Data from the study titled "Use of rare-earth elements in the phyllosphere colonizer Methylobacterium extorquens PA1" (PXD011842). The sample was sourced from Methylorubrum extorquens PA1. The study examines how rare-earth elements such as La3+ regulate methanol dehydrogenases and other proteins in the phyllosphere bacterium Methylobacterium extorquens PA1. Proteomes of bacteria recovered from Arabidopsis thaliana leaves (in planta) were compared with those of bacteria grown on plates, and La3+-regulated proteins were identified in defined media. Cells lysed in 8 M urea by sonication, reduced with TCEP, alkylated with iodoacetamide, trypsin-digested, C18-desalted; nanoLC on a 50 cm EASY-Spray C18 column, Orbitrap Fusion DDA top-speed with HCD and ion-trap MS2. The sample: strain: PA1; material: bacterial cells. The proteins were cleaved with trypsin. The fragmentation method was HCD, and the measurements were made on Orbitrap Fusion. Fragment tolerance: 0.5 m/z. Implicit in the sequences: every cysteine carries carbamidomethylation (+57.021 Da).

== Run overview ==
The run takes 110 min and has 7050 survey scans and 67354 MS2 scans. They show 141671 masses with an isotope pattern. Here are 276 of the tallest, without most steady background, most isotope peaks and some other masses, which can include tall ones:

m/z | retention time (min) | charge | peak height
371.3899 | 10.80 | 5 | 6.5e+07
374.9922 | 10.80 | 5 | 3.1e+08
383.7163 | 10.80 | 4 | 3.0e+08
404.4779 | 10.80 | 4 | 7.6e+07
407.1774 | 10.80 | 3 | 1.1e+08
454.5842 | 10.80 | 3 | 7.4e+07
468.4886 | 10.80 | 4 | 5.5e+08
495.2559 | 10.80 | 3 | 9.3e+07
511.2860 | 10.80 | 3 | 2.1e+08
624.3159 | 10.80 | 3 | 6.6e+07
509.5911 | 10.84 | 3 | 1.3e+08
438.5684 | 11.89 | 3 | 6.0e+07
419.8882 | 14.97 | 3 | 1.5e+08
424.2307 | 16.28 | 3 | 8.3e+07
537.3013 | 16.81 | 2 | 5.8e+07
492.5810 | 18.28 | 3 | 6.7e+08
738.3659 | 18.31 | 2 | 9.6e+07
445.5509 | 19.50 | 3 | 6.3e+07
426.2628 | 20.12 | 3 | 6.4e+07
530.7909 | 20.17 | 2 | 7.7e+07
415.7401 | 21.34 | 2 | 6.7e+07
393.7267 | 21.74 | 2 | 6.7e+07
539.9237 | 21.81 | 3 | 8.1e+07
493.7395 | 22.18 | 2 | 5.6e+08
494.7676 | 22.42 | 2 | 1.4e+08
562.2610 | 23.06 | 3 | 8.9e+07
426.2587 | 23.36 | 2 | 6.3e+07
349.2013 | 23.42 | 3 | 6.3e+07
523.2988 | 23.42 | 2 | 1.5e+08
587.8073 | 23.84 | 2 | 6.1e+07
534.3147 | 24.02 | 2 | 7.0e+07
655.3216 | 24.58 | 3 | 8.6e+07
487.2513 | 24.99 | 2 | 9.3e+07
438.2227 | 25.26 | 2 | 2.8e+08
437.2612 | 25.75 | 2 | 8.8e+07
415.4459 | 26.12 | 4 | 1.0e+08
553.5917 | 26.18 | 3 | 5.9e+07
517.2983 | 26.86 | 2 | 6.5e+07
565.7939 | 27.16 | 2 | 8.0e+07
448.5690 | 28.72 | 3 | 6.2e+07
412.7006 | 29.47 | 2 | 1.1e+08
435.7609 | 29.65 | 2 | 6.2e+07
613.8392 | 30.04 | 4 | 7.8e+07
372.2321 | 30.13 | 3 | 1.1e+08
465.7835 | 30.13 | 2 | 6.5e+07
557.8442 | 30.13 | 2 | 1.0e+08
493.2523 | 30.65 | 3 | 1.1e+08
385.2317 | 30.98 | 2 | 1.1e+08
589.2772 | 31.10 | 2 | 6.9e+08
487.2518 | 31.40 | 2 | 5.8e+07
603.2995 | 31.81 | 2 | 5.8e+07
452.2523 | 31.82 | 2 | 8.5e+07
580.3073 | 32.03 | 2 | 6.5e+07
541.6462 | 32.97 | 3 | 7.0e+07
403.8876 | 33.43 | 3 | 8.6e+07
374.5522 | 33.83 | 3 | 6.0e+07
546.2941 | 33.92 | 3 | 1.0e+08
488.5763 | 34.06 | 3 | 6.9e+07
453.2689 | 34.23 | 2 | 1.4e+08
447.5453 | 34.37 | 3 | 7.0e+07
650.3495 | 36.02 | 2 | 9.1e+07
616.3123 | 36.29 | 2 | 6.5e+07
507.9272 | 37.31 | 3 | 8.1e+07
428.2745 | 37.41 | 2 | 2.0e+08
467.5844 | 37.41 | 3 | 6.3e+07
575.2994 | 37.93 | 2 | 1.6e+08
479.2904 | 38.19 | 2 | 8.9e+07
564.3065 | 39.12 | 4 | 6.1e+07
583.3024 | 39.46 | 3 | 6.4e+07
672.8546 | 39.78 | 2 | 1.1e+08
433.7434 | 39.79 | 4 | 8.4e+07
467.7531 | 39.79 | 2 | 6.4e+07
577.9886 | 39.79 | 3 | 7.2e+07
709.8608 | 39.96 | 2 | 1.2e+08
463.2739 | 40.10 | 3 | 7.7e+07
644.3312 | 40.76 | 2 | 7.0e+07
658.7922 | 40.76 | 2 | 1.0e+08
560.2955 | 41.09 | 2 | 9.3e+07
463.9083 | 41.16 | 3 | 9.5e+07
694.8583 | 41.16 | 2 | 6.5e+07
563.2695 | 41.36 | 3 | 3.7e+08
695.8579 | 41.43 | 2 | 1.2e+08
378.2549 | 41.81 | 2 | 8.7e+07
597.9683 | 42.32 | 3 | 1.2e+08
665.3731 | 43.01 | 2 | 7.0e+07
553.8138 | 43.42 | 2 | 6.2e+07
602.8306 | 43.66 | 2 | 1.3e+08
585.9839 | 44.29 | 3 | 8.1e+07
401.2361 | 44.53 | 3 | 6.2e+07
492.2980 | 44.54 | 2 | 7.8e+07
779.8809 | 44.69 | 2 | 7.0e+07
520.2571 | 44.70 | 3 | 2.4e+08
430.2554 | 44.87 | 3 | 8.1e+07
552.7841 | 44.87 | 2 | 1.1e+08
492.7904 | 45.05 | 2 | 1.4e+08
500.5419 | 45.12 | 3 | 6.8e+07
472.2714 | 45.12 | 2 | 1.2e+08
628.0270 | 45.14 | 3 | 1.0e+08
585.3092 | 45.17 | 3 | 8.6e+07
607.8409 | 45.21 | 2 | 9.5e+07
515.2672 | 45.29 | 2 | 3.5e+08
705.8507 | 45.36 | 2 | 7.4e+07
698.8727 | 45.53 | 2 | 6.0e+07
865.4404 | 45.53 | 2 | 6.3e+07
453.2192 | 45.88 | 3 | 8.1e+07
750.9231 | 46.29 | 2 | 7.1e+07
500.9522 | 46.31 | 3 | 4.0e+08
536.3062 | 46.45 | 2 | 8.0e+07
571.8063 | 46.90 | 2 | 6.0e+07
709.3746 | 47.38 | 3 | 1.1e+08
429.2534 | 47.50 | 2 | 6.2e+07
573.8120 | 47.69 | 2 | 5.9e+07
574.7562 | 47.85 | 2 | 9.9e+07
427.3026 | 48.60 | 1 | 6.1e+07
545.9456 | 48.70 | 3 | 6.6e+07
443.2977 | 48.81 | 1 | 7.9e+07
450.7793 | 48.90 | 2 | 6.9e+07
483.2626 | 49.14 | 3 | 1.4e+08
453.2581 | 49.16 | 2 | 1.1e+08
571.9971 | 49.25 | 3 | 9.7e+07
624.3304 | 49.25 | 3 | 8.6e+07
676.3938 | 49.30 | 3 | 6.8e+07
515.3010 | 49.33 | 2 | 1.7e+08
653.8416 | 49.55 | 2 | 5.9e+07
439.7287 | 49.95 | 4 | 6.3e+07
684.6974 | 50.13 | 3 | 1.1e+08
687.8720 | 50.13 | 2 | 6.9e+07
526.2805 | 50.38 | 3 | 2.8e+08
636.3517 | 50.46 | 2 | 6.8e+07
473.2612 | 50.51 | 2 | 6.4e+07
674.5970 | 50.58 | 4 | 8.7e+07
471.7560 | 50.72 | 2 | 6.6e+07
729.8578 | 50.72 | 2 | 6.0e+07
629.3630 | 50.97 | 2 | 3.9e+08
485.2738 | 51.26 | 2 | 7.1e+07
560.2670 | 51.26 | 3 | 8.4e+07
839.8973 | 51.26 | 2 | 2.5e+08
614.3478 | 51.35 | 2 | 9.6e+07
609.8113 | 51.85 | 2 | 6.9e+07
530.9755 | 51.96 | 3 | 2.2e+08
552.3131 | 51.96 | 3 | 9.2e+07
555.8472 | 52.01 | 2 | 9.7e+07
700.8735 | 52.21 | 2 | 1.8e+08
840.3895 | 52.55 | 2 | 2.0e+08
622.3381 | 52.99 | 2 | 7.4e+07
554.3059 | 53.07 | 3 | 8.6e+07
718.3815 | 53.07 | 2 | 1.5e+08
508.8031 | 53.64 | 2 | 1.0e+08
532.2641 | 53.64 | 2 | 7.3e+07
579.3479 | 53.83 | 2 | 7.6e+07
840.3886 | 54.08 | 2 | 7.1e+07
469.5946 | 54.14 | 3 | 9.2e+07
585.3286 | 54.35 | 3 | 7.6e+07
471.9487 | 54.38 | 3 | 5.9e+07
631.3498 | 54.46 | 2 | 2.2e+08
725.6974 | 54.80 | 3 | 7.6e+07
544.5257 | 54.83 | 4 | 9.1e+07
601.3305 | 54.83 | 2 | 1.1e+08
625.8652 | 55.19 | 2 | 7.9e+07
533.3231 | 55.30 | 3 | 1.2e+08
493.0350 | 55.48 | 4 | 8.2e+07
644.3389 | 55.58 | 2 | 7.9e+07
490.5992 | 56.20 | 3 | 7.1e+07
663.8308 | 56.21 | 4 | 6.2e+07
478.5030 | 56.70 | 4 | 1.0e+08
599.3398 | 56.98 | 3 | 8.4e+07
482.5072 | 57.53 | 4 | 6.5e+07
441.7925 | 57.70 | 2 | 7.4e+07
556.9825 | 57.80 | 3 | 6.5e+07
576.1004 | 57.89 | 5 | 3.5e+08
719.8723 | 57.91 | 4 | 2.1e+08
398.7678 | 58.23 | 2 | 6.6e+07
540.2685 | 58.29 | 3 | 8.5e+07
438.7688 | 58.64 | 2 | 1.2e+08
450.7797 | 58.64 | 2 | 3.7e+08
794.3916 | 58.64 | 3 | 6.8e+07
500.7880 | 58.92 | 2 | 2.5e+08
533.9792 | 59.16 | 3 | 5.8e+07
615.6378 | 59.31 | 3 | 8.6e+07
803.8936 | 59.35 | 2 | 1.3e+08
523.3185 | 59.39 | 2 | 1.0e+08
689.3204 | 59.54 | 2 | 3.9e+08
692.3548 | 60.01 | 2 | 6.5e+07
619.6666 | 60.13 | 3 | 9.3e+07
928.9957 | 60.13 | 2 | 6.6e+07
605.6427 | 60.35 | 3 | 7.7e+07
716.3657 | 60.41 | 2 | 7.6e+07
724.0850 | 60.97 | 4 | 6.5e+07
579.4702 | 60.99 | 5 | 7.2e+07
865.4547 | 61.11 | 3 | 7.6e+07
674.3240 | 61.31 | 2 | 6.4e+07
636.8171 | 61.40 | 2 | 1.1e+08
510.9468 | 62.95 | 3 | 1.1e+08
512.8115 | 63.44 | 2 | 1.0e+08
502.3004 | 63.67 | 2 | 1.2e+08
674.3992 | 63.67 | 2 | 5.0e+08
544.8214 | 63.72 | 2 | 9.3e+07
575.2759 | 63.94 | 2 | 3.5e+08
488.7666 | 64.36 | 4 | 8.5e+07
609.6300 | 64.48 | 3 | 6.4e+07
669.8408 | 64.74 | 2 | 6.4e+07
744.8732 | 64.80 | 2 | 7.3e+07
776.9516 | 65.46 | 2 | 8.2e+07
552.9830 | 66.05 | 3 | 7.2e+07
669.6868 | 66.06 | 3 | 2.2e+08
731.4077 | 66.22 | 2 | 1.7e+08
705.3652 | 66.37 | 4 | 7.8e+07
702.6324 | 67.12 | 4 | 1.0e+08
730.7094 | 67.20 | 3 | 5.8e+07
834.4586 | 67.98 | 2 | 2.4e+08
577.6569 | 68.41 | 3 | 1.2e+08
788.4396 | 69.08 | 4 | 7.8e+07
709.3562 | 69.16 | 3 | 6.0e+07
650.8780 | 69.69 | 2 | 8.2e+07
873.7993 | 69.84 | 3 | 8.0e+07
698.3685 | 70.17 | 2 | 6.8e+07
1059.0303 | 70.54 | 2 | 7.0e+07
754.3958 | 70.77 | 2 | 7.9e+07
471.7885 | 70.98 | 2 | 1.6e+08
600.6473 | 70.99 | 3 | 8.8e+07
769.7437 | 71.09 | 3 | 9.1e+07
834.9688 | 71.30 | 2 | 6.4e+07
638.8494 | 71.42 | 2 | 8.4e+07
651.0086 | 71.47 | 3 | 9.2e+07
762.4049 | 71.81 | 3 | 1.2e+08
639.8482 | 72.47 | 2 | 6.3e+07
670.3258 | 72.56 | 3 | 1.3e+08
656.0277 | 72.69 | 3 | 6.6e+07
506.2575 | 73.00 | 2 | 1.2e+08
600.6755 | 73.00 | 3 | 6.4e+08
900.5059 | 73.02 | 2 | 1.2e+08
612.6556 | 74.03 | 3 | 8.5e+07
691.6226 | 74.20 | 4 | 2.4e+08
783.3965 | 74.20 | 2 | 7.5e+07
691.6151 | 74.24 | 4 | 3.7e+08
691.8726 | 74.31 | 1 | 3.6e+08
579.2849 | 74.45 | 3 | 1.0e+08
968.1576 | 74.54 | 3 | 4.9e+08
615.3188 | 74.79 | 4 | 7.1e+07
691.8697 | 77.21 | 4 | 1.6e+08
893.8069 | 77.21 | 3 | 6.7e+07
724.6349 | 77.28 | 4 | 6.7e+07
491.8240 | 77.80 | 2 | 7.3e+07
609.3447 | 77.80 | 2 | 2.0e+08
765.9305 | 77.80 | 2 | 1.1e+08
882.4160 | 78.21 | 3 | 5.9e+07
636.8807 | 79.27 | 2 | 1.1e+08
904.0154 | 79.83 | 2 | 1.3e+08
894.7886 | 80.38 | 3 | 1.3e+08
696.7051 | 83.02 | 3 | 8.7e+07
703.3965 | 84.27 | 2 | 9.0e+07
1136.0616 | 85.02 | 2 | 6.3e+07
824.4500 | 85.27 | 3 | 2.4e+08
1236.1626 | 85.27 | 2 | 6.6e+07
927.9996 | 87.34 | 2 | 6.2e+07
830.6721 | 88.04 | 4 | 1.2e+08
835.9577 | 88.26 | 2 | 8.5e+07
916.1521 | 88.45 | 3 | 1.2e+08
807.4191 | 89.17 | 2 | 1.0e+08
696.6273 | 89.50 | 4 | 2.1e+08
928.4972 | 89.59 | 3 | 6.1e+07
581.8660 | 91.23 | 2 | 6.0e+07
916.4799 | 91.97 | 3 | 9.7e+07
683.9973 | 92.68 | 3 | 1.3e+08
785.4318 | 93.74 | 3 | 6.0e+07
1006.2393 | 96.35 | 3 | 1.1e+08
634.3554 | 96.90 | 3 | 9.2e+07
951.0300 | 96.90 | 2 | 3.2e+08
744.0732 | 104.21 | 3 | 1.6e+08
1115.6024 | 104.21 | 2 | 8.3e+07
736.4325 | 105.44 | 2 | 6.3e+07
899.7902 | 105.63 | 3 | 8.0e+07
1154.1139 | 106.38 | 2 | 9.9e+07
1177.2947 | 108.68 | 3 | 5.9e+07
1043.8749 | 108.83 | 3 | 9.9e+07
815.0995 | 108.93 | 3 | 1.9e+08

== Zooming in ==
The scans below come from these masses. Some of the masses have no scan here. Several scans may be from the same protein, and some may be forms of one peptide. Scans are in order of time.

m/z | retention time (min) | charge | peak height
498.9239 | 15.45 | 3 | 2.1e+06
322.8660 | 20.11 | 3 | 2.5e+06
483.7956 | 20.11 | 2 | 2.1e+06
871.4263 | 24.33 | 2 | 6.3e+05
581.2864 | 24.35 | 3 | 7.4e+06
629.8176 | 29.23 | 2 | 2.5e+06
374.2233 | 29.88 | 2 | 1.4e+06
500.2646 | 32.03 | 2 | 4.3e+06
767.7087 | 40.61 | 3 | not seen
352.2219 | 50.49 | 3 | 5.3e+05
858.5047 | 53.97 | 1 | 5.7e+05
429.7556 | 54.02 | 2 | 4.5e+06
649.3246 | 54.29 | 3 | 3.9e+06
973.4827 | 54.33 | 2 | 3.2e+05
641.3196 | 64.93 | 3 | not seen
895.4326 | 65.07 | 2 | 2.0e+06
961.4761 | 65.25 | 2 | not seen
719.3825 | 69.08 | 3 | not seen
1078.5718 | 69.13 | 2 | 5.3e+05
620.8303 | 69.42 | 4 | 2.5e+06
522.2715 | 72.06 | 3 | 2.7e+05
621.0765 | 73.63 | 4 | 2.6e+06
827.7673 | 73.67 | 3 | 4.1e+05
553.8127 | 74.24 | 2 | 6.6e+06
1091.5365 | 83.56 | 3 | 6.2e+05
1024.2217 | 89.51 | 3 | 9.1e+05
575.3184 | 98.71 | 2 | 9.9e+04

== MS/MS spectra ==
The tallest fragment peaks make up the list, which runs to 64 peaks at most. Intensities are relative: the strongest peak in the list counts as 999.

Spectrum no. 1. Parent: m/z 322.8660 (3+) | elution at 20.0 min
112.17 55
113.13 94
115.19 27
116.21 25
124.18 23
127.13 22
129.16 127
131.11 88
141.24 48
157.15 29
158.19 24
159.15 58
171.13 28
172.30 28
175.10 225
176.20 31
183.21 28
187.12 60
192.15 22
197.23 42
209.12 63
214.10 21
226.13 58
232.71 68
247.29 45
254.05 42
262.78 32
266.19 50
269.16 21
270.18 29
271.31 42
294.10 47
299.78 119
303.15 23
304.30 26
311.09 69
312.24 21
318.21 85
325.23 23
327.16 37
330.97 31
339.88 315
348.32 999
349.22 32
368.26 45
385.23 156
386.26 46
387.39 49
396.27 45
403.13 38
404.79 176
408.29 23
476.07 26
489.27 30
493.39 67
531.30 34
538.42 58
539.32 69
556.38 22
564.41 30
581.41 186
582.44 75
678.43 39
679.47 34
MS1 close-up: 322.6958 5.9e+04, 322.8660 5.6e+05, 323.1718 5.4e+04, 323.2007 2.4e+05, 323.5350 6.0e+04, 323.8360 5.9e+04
Suggested sequence: GTLPGRPLR, 0.99
From: Lipoprotein (KEC54_17305, A0A1P8QSJ1, Methylorubrum extorquens)
Labelled peaks:
175.10  y1
385.23  y3
299.78  y5++
348.32  y6++
404.79  y7++
159.15  b2
581.41  y5-NH3
131.11  a2
339.88  b7++ or y6-NH3++
386.26  y3 isotope

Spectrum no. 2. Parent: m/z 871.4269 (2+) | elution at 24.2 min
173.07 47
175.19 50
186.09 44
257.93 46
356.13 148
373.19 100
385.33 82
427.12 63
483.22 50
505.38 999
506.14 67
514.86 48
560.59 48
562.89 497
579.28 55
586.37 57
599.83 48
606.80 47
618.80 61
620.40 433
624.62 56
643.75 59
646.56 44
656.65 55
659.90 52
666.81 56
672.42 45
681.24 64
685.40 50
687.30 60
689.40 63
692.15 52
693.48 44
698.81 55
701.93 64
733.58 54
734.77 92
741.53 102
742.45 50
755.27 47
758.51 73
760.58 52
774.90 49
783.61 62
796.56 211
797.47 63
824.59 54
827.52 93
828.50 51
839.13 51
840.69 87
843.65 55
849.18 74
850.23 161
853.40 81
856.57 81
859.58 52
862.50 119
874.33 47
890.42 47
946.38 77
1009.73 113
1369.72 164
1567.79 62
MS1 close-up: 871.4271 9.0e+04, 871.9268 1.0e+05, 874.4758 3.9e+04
Suggested sequence: SAQTDDDGRPLAAAPTR, 0.99
From: Lipoprotein (KEC54_17305, A0A1P8QSJ1, Methylorubrum extorquens)
Labelled peaks:
175.19  y1
373.19  y3
586.37  y6
796.56  y8
1009.73  y10
505.38  y10++
562.89  y11++
620.40  y12++
946.38  b9
1369.72  b14
1567.79  b16
356.13  y3-NH3
862.50  precursor-H2O++
797.47  y8 isotope

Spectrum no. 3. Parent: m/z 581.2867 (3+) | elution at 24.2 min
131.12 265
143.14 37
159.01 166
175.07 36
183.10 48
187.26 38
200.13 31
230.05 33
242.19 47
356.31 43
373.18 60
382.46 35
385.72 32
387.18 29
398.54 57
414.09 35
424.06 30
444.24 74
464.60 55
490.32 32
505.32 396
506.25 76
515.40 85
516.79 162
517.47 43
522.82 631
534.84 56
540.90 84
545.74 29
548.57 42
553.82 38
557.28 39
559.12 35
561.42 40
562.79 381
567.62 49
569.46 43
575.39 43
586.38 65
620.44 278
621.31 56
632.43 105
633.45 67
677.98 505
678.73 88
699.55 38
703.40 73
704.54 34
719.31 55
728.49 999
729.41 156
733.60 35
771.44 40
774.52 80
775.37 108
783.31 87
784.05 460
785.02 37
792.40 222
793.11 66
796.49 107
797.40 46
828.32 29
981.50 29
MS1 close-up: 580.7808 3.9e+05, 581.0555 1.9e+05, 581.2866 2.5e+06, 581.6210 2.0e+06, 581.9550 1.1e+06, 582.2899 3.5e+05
Same neutral mass as scan 2, at another charge and at about the same time. The peaks in common include scan 2's y1, y3, y6, y8, y10++, y11++ and y12++.
Suggested sequence: SAQTDDDGRPLAAAPTR, 0.99
From: Lipoprotein (KEC54_17305, A0A1P8QSJ1, Methylorubrum extorquens)
Labelled peaks:
175.07  y1
373.18  y3
444.24  y4
515.40  y5
586.38  y6
699.55  y7
796.49  y8
505.32  y10++
562.79  y11++
620.44  y12++
677.98  y13++
728.49  y14++
792.40  y15++
159.01  b2
783.31  y15-H2O++
775.37  b16-H2O++
131.12  a2
797.40  y8 isotope

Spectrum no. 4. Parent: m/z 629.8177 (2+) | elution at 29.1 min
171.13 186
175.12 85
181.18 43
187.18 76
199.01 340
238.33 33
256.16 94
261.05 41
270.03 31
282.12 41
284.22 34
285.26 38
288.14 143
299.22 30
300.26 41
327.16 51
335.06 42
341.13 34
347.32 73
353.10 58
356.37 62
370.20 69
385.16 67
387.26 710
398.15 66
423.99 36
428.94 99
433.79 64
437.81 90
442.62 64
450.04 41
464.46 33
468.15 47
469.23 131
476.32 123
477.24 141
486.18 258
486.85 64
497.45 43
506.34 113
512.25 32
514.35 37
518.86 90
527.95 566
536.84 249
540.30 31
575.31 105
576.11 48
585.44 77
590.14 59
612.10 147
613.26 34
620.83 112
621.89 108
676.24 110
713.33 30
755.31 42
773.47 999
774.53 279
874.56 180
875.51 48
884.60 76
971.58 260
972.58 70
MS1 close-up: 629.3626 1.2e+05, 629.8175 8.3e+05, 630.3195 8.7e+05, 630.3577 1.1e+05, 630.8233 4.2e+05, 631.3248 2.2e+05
Suggested sequence: ADTPTPTVEATR, 0.99
From: UPF0434 protein BK022_18680 (BK022_18680, A0A1S1P316, Methylorubrum extorquens)
Labelled peaks:
175.12  y1
347.32  y3
476.32  y4
575.31  y5
676.24  y6
773.47  y7
387.26  y7++
874.56  y8
437.81  y8++
971.58  y9
536.84  y10++
187.18  b2
288.14  b3
385.16  b4
486.18  b5
428.94  y8-H2O++
477.24  y9-H2O++
527.95  y10-H2O++
270.03  b3-H2O
468.15  b5-H2O
469.23  b5-NH3
620.83  precursor-H2O++
576.11  y5 isotope
774.53  y7 isotope
875.51  y8 isotope
972.58  y9 isotope

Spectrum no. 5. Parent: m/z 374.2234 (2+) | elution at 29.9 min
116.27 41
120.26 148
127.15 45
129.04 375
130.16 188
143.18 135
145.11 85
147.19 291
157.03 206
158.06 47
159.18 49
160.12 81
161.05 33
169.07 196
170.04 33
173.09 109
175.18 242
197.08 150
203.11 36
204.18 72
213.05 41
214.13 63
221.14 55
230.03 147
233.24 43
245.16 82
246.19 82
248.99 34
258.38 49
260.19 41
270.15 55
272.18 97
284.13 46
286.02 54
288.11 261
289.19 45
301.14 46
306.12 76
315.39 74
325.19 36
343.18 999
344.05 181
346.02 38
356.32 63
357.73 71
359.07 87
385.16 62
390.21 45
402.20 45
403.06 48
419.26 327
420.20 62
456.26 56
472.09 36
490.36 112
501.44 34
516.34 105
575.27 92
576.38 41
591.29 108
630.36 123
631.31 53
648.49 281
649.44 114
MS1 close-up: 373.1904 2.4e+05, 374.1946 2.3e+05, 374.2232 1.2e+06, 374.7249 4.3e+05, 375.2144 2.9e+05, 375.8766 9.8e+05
Suggested sequence: VGTFPVK, 0.99
From: 3,4-dihydroxy-2-butanone 4-phosphate synthase (ribAB, A0A2N9APT2, Methylorubrum extorquens)
Labelled peaks:
147.19  y1
246.19  y2
343.18  y3
490.36  y4
591.29  y5
648.49  y6
157.03  b2
630.36  y6-H2O
129.04  a2
230.03  a3
120.26  imm(F)
649.44  y6 isotope

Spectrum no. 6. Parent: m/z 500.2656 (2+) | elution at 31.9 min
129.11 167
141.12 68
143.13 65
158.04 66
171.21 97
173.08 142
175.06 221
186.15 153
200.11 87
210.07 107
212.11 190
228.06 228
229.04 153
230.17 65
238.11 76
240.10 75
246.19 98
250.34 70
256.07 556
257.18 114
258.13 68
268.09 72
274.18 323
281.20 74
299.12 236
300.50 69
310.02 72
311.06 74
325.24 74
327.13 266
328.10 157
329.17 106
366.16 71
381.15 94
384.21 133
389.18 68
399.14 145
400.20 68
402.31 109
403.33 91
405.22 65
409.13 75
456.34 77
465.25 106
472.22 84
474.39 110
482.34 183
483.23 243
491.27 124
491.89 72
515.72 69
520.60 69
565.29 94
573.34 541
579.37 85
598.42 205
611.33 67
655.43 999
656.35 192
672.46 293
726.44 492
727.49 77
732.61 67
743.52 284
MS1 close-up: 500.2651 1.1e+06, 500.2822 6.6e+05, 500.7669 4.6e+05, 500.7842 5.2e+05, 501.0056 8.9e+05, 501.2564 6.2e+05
Suggested sequence: DGTAGVPLNR, 0.99
From: 3,4-dihydroxy-2-butanone 4-phosphate synthase (ribAB, A0A2N9APT2, Methylorubrum extorquens)
Labelled peaks:
175.06  y1
402.31  y3
598.42  y5
655.43  y6
726.44  y7
173.08  b2
274.18  b3
158.04  y1-NH3
482.34  y4-NH3
256.07  b3-H2O
327.13  b4-H2O
483.23  b6-H2O
246.19  a3
384.21  b5-H2O or y3-H2O
491.27  precursor-H2O++
656.35  y6 isotope
727.49  y7 isotope

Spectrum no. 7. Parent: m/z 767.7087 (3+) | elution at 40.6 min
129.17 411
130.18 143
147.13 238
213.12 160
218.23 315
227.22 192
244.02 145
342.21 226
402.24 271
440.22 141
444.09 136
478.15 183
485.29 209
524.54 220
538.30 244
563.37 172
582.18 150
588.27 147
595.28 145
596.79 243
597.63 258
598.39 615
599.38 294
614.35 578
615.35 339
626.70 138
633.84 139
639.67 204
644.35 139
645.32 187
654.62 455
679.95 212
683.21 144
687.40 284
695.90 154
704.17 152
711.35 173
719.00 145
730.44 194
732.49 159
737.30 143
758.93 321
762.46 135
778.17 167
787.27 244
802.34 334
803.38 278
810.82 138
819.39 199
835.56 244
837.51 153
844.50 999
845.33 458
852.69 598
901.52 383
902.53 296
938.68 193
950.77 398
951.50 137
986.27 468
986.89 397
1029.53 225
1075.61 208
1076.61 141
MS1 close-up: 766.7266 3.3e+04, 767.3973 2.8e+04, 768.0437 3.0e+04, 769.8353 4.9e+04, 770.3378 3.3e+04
Suggested sequence: SAARPDPQDHPDATLDPDAIAK, 0.99
From: SDR family oxidoreductase (KEC54_21825, A0AAX3WCK8, Methylorubrum extorquens)
Labelled peaks:
147.13  y1
218.23  y2
402.24  y4
614.35  y6
852.69  y16++
639.67  y18+++
598.39  b6
1075.61  b10
538.30  b10++
644.35  b12++
679.95  b13++
730.44  b14++
787.27  b15++
844.50  b16++
950.77  b18++
986.27  b19++
129.17  y1-H2O
711.35  y7-H2O
835.56  b16-H2O++
599.38  b6 isotope
1076.61  b10 isotope

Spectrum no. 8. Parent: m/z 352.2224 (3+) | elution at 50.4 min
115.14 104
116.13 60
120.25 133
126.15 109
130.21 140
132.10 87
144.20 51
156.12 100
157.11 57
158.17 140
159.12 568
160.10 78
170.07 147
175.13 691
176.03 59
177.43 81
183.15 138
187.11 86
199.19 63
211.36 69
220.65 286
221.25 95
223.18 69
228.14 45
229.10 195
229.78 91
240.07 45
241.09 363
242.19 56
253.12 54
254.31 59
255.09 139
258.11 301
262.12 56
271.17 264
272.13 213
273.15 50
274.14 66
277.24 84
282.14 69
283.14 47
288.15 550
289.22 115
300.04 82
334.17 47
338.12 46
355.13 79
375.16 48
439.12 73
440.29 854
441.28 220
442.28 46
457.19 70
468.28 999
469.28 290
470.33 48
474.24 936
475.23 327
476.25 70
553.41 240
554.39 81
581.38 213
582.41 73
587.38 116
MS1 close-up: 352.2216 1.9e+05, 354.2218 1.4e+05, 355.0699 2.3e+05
Suggested sequence: TRPLLWLR, 0.99
From: peptidoglycan lytic exotransglycosylase (KEC54_08985, A0AAX3WJG1, Methylorubrum extorquens)
Labelled peaks:
175.13  y1
288.15  y2
474.24  y3
587.38  y4
258.11  b2
355.13  b3
468.28  b4
581.38  b5
271.17  y2-NH3
241.09  b2-NH3
159.12  imm(W)
469.28  b4 isotope
475.23  y3 isotope
582.41  b5 isotope

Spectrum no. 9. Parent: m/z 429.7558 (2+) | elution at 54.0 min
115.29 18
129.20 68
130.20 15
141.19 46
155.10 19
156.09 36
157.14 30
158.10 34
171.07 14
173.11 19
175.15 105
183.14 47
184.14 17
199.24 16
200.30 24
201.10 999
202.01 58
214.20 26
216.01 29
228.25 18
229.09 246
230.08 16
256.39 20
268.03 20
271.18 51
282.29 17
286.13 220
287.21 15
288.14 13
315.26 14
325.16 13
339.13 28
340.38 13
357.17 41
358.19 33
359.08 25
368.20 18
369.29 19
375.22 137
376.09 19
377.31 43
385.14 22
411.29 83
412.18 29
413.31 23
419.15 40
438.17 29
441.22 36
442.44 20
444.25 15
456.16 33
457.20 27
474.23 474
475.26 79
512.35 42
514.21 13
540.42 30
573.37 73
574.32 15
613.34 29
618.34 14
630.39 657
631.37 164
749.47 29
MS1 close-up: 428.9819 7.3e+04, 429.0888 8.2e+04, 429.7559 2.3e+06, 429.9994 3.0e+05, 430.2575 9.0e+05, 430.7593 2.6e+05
Suggested sequence: DLGVVSIR, 0.99
From: 3,4-dihydroxy-2-butanone 4-phosphate synthase (ribAB, A0A2N9APT2, Methylorubrum extorquens)
Labelled peaks:
175.15  y1
375.22  y3
474.23  y4
573.37  y5
630.39  y6
229.09  b2
286.13  b3
385.14  b4
158.10  y1-NH3
271.18  y2-NH3
613.34  y6-NH3
268.03  b3-H2O
201.10  a2
376.09  y3 isotope
475.26  y4 isotope
574.32  y5 isotope
631.37  y6 isotope

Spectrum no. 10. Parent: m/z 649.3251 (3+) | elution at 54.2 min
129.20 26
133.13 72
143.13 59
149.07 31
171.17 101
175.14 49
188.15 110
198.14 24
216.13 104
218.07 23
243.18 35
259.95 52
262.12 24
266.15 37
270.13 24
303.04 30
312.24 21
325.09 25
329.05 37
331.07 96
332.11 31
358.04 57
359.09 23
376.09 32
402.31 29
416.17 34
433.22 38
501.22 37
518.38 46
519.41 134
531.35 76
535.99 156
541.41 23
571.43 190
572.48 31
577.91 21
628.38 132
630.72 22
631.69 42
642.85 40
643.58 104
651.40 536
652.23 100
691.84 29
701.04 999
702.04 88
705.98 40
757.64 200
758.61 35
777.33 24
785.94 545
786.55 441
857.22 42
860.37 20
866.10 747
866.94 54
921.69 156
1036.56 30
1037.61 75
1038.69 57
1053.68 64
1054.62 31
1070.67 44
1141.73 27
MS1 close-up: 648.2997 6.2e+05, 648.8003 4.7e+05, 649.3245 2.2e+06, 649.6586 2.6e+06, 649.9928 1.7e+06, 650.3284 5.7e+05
Suggested sequence: NTCGIVCAPITLDEARR, 0.99
From: 3,4-dihydroxy-2-butanone 4-phosphate synthase (ribAB, A0A2N9APT2, Methylorubrum extorquens)
Labelled peaks:
175.14  y1
331.07  y2
402.31  y3
531.35  y4
860.37  y7
1070.67  y9
535.99  y9++
1141.73  y10
571.43  y10++
651.40  y11++
701.04  y12++
757.64  y13++
785.94  y14++
866.10  y15++
216.13  b2
376.09  b3
433.22  b4
198.14  b2-H2O
416.17  b4-NH3
188.15  a2
628.38  y5-H2O or b6-NH3
643.58  precursor-H2O+++

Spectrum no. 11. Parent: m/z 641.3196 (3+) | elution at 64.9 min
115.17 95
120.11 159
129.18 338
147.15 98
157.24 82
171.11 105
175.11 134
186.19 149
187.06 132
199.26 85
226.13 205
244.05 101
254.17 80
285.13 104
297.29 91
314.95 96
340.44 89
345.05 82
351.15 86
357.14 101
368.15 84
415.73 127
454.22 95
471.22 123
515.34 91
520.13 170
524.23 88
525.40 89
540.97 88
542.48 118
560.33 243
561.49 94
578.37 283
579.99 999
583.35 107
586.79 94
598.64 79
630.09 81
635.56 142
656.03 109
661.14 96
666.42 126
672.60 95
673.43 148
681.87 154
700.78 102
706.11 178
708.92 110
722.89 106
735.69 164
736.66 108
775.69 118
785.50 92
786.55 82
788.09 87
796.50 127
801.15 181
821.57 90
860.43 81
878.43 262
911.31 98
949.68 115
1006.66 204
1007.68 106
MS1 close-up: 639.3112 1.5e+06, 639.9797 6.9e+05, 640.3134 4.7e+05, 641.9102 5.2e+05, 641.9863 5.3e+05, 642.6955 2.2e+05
Suggested sequence: SSSGGLAPQMGAGGSVGLGGKF, 0.90
From: Lipoprotein (KEC54_17305, A0A1P8QSJ1, Methylorubrum extorquens)
Labelled peaks:
351.15  y3
578.37  y6
821.57  y9
878.43  y10
949.68  y11
1006.66  y12
681.87  y15++
175.11  b2
785.50  b9
579.99  b14++
244.05  b3-H2O
471.22  b6-H2O
147.15  a2
635.56  precursor-H2O+++
120.11  imm(F)
1007.68  y12 isotope

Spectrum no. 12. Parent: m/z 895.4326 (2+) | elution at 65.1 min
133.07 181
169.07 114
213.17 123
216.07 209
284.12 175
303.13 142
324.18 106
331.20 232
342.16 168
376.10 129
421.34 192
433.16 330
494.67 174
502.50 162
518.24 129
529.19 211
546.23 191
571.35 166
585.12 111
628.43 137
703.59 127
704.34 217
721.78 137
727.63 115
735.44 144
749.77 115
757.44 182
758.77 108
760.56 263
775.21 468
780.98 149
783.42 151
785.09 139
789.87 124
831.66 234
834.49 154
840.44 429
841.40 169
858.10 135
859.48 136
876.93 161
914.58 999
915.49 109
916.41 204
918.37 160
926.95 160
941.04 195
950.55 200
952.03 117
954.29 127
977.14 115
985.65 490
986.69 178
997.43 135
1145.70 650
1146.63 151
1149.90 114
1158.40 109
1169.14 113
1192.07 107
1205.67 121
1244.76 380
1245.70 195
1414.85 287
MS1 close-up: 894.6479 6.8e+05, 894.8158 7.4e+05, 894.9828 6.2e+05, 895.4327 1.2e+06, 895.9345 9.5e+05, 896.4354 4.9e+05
Compared with scan 10, this peptide measures about 156.10 Da lighter. Recurring here: that scan's b2, b3 and b4. Shifted by that mass: that scan's y7 to 704.34 (y6 here), y9 to 914.58 (y8 here), y10 to 985.65 (y9 here).
Suggested sequence: NTCGIVCAPITLDEAR, 0.99
From: 3,4-dihydroxy-2-butanone 4-phosphate synthase (ribAB, A0A2N9APT2, Methylorubrum extorquens)
Labelled peaks:
704.34  y6
914.58  y8
985.65  y9
1145.70  y10
1244.76  y11
1414.85  y13
216.07  b2
376.10  b3
433.16  b4
546.23  b5
529.19  b5-NH3
628.43  b6-NH3
859.48  b8-NH3
518.24  a5
915.49  y8 isotope
986.69  y9 isotope
1146.63  y10 isotope
1245.70  y11 isotope

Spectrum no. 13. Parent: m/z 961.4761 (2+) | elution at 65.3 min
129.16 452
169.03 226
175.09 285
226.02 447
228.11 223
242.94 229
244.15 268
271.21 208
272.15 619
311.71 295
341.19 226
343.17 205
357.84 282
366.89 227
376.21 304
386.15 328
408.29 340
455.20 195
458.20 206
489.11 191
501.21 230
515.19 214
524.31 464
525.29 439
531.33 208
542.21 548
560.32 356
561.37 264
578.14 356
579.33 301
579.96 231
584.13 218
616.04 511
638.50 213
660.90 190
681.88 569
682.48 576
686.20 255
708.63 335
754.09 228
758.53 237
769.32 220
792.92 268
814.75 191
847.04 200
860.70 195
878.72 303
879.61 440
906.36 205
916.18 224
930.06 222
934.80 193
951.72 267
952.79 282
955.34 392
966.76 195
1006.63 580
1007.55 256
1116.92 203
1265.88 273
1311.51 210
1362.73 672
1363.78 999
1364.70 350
Same neutral mass as scan 11, at another charge and at about the same time. Recurring here: scan 11's b2, y10, y12 and y15++.
Suggested sequence: SSSGGLAPQMGAGGSVGLGGKF, 0.90
From: Lipoprotein (KEC54_17305, A0A1P8QSJ1, Methylorubrum extorquens)
Labelled peaks:
408.29  y4
878.72  y10
1006.63  y12
1362.73  y15
681.88  y15++
175.09  b2
376.21  b5
560.32  b7
244.15  b3-H2O
952.79  precursor-H2O++
1007.55  y12 isotope

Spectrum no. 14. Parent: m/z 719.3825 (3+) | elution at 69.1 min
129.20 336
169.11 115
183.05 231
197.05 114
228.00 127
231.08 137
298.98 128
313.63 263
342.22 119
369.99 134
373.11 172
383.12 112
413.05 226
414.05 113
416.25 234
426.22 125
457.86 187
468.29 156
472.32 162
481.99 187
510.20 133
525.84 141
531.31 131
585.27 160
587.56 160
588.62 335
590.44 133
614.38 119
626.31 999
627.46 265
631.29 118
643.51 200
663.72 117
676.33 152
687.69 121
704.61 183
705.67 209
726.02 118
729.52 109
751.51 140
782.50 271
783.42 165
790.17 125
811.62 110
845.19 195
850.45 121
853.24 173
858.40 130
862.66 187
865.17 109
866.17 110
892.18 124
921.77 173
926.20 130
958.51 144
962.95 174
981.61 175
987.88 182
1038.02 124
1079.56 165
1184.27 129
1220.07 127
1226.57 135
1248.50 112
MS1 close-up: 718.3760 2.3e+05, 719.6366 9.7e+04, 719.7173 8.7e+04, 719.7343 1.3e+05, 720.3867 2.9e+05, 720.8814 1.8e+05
Suggested sequence: TEPVTDPALGPPGAAGVPLSPGR, 0.90
From: peptidoglycan lytic exotransglycosylase (KEC54_08985, A0AAX3WJG1, Methylorubrum extorquens)
Labelled peaks:
416.25  y4
626.31  y6
782.50  y8
231.08  b2
811.62  b8
962.95  b21++
510.20  b5-H2O
588.62  y13++ or b12++
643.51  b6 or b14-H2O++
981.61  y11 or b10
627.46  y6 isotope
783.42  y8 isotope

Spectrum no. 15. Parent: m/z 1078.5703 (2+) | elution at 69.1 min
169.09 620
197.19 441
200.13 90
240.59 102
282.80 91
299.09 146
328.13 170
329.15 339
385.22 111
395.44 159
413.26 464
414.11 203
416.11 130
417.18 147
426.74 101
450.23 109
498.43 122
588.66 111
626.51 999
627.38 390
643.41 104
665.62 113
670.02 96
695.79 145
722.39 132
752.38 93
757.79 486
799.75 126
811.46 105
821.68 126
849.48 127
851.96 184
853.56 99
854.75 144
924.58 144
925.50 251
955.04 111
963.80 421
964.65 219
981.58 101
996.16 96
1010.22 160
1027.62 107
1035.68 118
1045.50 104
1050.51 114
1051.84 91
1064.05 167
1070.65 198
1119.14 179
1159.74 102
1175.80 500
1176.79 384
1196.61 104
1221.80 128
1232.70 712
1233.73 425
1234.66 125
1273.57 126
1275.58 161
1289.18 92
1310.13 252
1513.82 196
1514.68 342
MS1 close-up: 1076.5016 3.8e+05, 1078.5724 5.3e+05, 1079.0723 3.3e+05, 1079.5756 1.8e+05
Same neutral mass as scan 14, at another charge and at about the same time. Recurring here: scan 14's b8, y4 and y6.
Suggested sequence: TEPVTDPALGPPGAAGVPLSPGR, 0.99
From: peptidoglycan lytic exotransglycosylase (KEC54_08985, A0AAX3WJG1, Methylorubrum extorquens)
Labelled peaks:
329.15  y3
416.11  y4
626.51  y6
853.56  y9
1175.80  y13
588.66  y13++
1232.70  y14
1513.82  y17
757.79  y17++
963.80  y21++
328.13  b3
643.41  b6
811.46  b8
722.39  b7-H2O
924.58  y10 or b9
981.58  b10 or y11
627.38  y6 isotope
1176.79  y13 isotope
1233.73  y14 isotope

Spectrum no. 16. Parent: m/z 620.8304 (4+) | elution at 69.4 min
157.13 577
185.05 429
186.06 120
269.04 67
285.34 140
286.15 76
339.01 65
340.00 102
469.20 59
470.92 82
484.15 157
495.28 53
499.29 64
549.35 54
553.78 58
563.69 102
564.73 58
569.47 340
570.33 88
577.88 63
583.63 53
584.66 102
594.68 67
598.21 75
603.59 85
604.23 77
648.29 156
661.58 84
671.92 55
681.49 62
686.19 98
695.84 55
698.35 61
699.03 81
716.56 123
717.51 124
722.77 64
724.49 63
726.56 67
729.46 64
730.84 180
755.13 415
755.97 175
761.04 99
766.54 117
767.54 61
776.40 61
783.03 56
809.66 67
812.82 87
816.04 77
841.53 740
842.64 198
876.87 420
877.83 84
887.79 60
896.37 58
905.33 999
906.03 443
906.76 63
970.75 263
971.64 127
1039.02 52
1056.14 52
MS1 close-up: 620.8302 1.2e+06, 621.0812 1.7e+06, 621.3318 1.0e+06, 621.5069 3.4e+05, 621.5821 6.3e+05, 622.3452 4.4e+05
Suggested sequence: ALANGNMGAGDFVRPGHVFPLIAR, 0.90
From: 3,4-dihydroxy-2-butanone 4-phosphate synthase (ribAB, A0A2N9APT2, Methylorubrum extorquens)
Labelled peaks:
569.47  y5
285.34  y5++
716.56  y6
681.49  y12++
755.13  y13++
812.82  y14++
876.87  y16++
905.33  y17++
970.75  y18++
1056.14  y20++
766.54  y22+++
185.05  b2
729.46  b8
157.13  a2 or y1-H2O
570.33  y5 isotope

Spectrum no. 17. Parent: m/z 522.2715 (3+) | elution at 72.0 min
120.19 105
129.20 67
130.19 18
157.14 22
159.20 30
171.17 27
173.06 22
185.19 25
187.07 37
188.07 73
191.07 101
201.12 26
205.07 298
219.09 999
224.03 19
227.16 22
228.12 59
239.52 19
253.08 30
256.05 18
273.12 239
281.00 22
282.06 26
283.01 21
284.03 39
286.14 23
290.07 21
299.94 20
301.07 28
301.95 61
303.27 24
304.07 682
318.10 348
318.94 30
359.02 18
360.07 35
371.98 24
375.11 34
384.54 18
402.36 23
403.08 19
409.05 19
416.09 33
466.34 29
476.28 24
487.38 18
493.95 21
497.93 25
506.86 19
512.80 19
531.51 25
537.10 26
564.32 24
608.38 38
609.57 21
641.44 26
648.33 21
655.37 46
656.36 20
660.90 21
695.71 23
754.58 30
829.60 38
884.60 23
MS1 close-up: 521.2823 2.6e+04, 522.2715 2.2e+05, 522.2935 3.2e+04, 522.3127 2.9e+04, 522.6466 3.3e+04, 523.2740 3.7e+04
Suggested sequence: (pyro)-QGLLPEPEITGSGQR, 0.30; or something unlisted, 0.70
From: Regulatory protein MerR (TK0001_5967, A0A2N9AYY9, Methylorubrum extorquens), if the peptide is right
Labelled peaks:
282.06  b3
157.14  y1-H2O

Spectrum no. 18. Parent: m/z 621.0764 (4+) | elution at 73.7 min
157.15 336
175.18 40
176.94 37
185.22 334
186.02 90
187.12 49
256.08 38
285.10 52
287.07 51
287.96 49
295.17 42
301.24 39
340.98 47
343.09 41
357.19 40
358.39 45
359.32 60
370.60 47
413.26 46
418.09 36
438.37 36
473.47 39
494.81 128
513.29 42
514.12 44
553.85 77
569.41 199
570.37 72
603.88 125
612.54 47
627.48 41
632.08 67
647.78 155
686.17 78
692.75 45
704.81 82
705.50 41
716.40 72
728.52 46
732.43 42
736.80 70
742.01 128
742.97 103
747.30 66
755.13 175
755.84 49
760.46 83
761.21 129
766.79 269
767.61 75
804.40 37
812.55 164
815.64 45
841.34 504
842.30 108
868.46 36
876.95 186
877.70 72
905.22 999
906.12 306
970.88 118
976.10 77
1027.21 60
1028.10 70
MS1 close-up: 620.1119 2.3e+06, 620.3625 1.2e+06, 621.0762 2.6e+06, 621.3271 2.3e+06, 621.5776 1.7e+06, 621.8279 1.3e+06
Against scan 16, the neutral mass is about 0.98 Da heavier. The peaks in common include scan 16's y5, y6, y13++, y14++, y16++, y17++, y18++ and y22+++.
Suggested sequence: ALAN(deam)GNMGAGDFVRPGHVFPLIAR, 0.60; or ALANGN(deam)MGAGDFVRPGHVFPLIAR, 0.20; or something unlisted, 0.20
From: 3,4-dihydroxy-2-butanone 4-phosphate synthase (ribAB, A0A2N9APT2, Methylorubrum extorquens), if the peptide is right
Labelled peaks (first sequence):
175.18  y1
359.32  y3
569.41  y5
716.40  y6
815.64  y7
755.13  y13++
812.55  y14++
876.95  y16++
905.22  y17++
603.88  y17+++
970.88  y18++
647.78  y18+++
704.81  y20+++
766.79  y22+++
185.22  b2
256.08  b3
157.15  a2 or y1-H2O
841.34  y15++ or b10-NH3
570.37  y5 isotope

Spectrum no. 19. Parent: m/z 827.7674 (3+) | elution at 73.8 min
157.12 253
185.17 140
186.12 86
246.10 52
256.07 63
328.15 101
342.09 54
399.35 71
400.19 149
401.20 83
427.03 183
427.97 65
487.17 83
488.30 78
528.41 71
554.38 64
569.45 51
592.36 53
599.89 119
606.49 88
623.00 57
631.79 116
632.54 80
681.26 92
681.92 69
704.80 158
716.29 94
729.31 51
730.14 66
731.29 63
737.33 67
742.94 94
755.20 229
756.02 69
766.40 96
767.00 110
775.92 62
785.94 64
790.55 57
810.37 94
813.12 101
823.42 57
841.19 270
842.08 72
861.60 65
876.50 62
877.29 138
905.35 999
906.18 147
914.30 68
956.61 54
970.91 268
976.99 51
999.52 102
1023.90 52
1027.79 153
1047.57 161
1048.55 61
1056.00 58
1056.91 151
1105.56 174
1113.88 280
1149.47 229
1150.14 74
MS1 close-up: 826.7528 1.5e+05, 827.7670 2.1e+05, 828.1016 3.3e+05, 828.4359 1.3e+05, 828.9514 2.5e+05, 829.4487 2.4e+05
Suggested sequence: ALAN(deam)GNMGAGDFVRPGHVFPLIAR, 0.35; or something unlisted, 0.65
From: 3,4-dihydroxy-2-butanone 4-phosphate synthase (ribAB, A0A2N9APT2, Methylorubrum extorquens), if the peptide is right
Labelled peaks:
246.10  y2
569.45  y5
716.29  y6
631.79  y11++
681.26  y12++
755.20  y13++
841.19  y15++
876.50  y16++
905.35  y17++
970.91  y18++
1027.79  y19++
1056.00  y20++
1113.88  y21++
742.94  y21+++
1149.47  y22++
766.40  y22+++
185.17  b2
256.07  b3
730.14  b8
400.19  a5
157.12  a2 or y1-H2O

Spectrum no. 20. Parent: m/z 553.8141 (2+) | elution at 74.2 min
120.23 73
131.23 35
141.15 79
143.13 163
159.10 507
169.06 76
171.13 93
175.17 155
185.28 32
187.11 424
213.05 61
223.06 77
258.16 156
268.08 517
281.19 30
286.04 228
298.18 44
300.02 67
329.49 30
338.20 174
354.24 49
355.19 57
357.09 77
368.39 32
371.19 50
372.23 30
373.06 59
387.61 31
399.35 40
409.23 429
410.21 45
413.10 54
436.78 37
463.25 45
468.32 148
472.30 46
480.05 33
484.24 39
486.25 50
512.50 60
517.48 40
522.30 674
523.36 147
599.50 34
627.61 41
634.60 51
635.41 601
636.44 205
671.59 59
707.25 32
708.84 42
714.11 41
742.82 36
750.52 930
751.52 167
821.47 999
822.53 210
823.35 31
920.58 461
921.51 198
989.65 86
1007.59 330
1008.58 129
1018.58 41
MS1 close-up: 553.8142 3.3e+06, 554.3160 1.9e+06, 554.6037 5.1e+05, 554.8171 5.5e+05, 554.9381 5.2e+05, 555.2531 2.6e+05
Suggested sequence: VSVADLIAYR, 0.99
From: 3,4-dihydroxy-2-butanone 4-phosphate synthase (ribAB, A0A2N9APT2, Methylorubrum extorquens)
Labelled peaks:
175.17  y1
338.20  y2
409.23  y3
522.30  y4
635.41  y5
750.52  y6
821.47  y7
920.58  y8
1007.59  y9
187.11  b2
286.04  b3
357.09  b4
472.30  b5
989.65  y9-H2O
169.06  b2-H2O
159.10  a2
258.16  a3
410.21  y3 isotope
523.36  y4 isotope
636.44  y5 isotope
751.52  y6 isotope
822.53  y7 isotope
921.51  y8 isotope
1008.58  y9 isotope

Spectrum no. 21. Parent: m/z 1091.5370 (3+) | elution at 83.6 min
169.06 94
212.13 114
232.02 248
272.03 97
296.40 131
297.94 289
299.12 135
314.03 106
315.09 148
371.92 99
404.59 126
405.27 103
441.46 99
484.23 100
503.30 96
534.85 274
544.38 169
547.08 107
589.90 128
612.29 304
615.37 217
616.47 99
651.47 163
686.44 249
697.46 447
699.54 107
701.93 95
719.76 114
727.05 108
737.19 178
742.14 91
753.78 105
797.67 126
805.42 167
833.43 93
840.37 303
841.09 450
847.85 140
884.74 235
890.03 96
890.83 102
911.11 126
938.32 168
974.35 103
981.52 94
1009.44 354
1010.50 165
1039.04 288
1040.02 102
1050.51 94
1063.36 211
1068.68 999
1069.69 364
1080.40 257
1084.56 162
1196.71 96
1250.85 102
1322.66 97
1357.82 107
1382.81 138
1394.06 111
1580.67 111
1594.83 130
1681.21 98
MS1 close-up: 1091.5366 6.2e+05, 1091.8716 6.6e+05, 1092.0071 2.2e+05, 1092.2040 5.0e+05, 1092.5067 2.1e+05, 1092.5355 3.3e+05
Suggested sequence: SNAPHGTSDAAPSEALSPAEWQPATLAAQALGR, 0.90
From: Aminotransferase class I/II-fold pyridoxal phosphate-dependent enzyme (KEC54_15985, A0AAX3WBP1, Methylorubrum extorquens)
Labelled peaks:
232.02  y2
544.38  y5
615.37  y6
686.44  y7
1068.68  y11
534.85  y11++
1196.71  y12
1382.81  y13
840.37  y16++
938.32  b10
1009.44  b11
1322.66  b14
697.46  b15++
753.78  b16++
797.67  b17++
1039.04  b21++
981.52  a11
616.47  y6 isotope
1010.50  b11 isotope
1069.69  y11 isotope

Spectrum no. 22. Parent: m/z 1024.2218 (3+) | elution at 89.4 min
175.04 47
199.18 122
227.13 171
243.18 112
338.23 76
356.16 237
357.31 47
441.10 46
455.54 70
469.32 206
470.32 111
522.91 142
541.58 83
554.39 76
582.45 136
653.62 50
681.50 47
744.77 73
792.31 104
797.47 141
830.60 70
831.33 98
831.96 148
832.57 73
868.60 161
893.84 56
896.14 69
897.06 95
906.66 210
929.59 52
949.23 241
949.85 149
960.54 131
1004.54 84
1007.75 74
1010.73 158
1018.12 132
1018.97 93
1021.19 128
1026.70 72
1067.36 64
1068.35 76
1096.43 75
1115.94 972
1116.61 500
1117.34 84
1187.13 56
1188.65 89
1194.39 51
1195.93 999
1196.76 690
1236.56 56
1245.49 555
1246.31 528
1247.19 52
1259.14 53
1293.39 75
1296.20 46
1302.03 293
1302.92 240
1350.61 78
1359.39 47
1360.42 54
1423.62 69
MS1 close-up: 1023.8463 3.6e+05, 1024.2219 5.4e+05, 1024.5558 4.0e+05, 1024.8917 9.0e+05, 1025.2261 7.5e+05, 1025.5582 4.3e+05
Suggested sequence: LLELLVCPLTKEPLEYDAAREELISR, 0.90
From: UPF0434 protein BK022_18680 (BK022_18680, A0A1S1P316, Methylorubrum extorquens)
Labelled peaks:
175.04  y1
522.91  y9++
831.33  y14++
896.14  y15++
1010.73  y17++
1067.36  y18++
1115.94  y19++
1195.93  y20++
797.47  y20+++
1245.49  y21++
830.60  y21+++
1302.03  y22++
949.23  y24+++
227.13  b2
356.16  b3
469.32  b4
582.45  b5
681.50  b6
1026.70  y9-H2O
338.23  b3-H2O
199.18  a2
554.39  a5

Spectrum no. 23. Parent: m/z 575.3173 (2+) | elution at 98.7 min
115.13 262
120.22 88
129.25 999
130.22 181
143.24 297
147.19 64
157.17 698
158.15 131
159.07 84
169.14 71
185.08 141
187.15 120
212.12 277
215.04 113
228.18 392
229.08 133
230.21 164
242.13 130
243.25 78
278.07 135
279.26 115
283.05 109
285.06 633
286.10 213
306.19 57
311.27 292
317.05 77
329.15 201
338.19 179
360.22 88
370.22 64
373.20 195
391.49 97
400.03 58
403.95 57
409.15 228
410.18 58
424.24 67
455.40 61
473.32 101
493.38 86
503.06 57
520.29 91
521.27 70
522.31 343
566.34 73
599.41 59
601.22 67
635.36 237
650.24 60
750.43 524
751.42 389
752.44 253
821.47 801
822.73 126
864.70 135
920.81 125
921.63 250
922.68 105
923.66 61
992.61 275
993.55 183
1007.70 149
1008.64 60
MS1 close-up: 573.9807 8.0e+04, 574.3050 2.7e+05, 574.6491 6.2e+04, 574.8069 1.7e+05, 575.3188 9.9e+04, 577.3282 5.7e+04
Relative to scan 20, the neutral mass is about 43.01 Da heavier. Recurring here: that scan's y2, y3, y4, y5, y6, y7 and y9. Shifted by that mass: scan 20's b2 to 230.21, b3 to 329.15.
Suggested sequence: (carb)-VSVADLIAYR, 0.85; or something unlisted, 0.15
From: 3,4-dihydroxy-2-butanone 4-phosphate synthase (ribAB, A0A2N9APT2, Methylorubrum extorquens)
Labelled peaks:
338.19  y2
409.15  y3
522.31  y4
635.36  y5
750.43  y6
821.47  y7
1007.70  y9
143.24  b1
230.21  b2
329.15  b3
157.17  y1-H2O
212.12  b2-H2O
311.27  b3-H2O
115.13  a1
566.34  precursor-H2O++
410.18  y3 isotope
1008.64  y9 isotope

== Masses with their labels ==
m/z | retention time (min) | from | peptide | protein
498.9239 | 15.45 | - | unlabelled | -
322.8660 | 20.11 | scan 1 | GTLPGRPLR | Lipoprotein (A0A1P8QSJ1)
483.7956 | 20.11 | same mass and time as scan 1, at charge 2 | GTLPGRPLR | Lipoprotein (A0A1P8QSJ1)
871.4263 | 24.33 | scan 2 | SAQTDDDGRPLAAAPTR | Lipoprotein (A0A1P8QSJ1)
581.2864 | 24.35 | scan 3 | SAQTDDDGRPLAAAPTR | Lipoprotein (A0A1P8QSJ1)
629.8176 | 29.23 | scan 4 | ADTPTPTVEATR | UPF0434 protein BK022_18680 (A0A1S1P316)
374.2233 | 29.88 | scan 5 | VGTFPVK | ribAB
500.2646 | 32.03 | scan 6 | DGTAGVPLNR | ribAB
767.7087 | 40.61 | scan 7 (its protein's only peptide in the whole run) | SAARPDPQDHPDATLDPDAIAK | SDR family oxidoreductase (A0AAX3WCK8) (rests on one peptide)
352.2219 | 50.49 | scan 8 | TRPLLWLR | peptidoglycan lytic exotransglycosylase (A0AAX3WJG1)
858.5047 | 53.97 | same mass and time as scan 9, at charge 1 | DLGVVSIR | ribAB
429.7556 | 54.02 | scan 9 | DLGVVSIR | ribAB
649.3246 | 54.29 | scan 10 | NTCGIVCAPITLDEARR | ribAB
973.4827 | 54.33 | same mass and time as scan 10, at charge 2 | NTCGIVCAPITLDEARR | ribAB
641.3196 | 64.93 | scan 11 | SSSGGLAPQMGAGGSVGLGGKF | Lipoprotein (A0A1P8QSJ1)
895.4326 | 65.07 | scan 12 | NTCGIVCAPITLDEAR | ribAB
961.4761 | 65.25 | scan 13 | SSSGGLAPQMGAGGSVGLGGKF | Lipoprotein (A0A1P8QSJ1)
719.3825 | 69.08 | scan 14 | TEPVTDPALGPPGAAGVPLSPGR | peptidoglycan lytic exotransglycosylase (A0AAX3WJG1)
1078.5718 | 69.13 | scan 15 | TEPVTDPALGPPGAAGVPLSPGR | peptidoglycan lytic exotransglycosylase (A0AAX3WJG1)
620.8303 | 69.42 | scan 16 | ALANGNMGAGDFVRPGHVFPLIAR | ribAB
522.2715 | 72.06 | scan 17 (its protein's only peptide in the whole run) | (pyro)-QGLLPEPEITGSGQR (only a guess) | Regulatory protein MerR (A0A2N9AYY9), if the peptide is right (rests on one peptide)
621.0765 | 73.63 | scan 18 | ALAN(deam)GNMGAGDFVRPGHVFPLIAR (uncertain) | ribAB, if the peptide is right
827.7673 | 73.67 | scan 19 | ALAN(deam)GNMGAGDFVRPGHVFPLIAR (only a guess) | ribAB, if the peptide is right
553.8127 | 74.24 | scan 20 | VSVADLIAYR | ribAB
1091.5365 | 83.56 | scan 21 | SNAPHGTSDAAPSEALSPAEWQPATLAAQALGR | Aminotransferase class I/II-fold pyridoxal phosphate-dependent enzyme (A0AAX3WBP1)
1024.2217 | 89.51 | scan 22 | LLELLVCPLTKEPLEYDAAREELISR | UPF0434 protein BK022_18680 (A0A1S1P316)
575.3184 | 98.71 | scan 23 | (carb)-VSVADLIAYR | ribAB

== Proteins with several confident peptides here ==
- Scans 1, 2, 3, 11 and 13: 3 peptides of Lipoprotein (KEC54_17305, A0A1P8QSJ1, Methylorubrum extorquens). These scans cover residues 43-68 and 103-124 of its 124 residues.
- Scans 4 and 22: 2 peptides of UPF0434 protein BK022_18680 (BK022_18680, A0A1S1P316, Methylorubrum extorquens). These scans cover residues 2-13 and 18-43 of its 68 residues.
- Scans 5, 6, 9, 10, 12, 16, 20 and 23: 7 peptides of 3,4-dihydroxy-2-butanone 4-phosphate synthase (ribAB, A0A2N9APT2, Methylorubrum extorquens). These scans cover residues 72-88, 131-154, 211-220, 230-236, 310-319 and 346-353 of its 380 residues. Scans 18 and 19 may belong here too.
- Scans 8, 14 and 15: 2 peptides of peptidoglycan lytic exotransglycosylase (KEC54_08985, A0AAX3WJG1, Methylorubrum extorquens). These scans cover residues 174-181 and 266-288 of its 385 residues.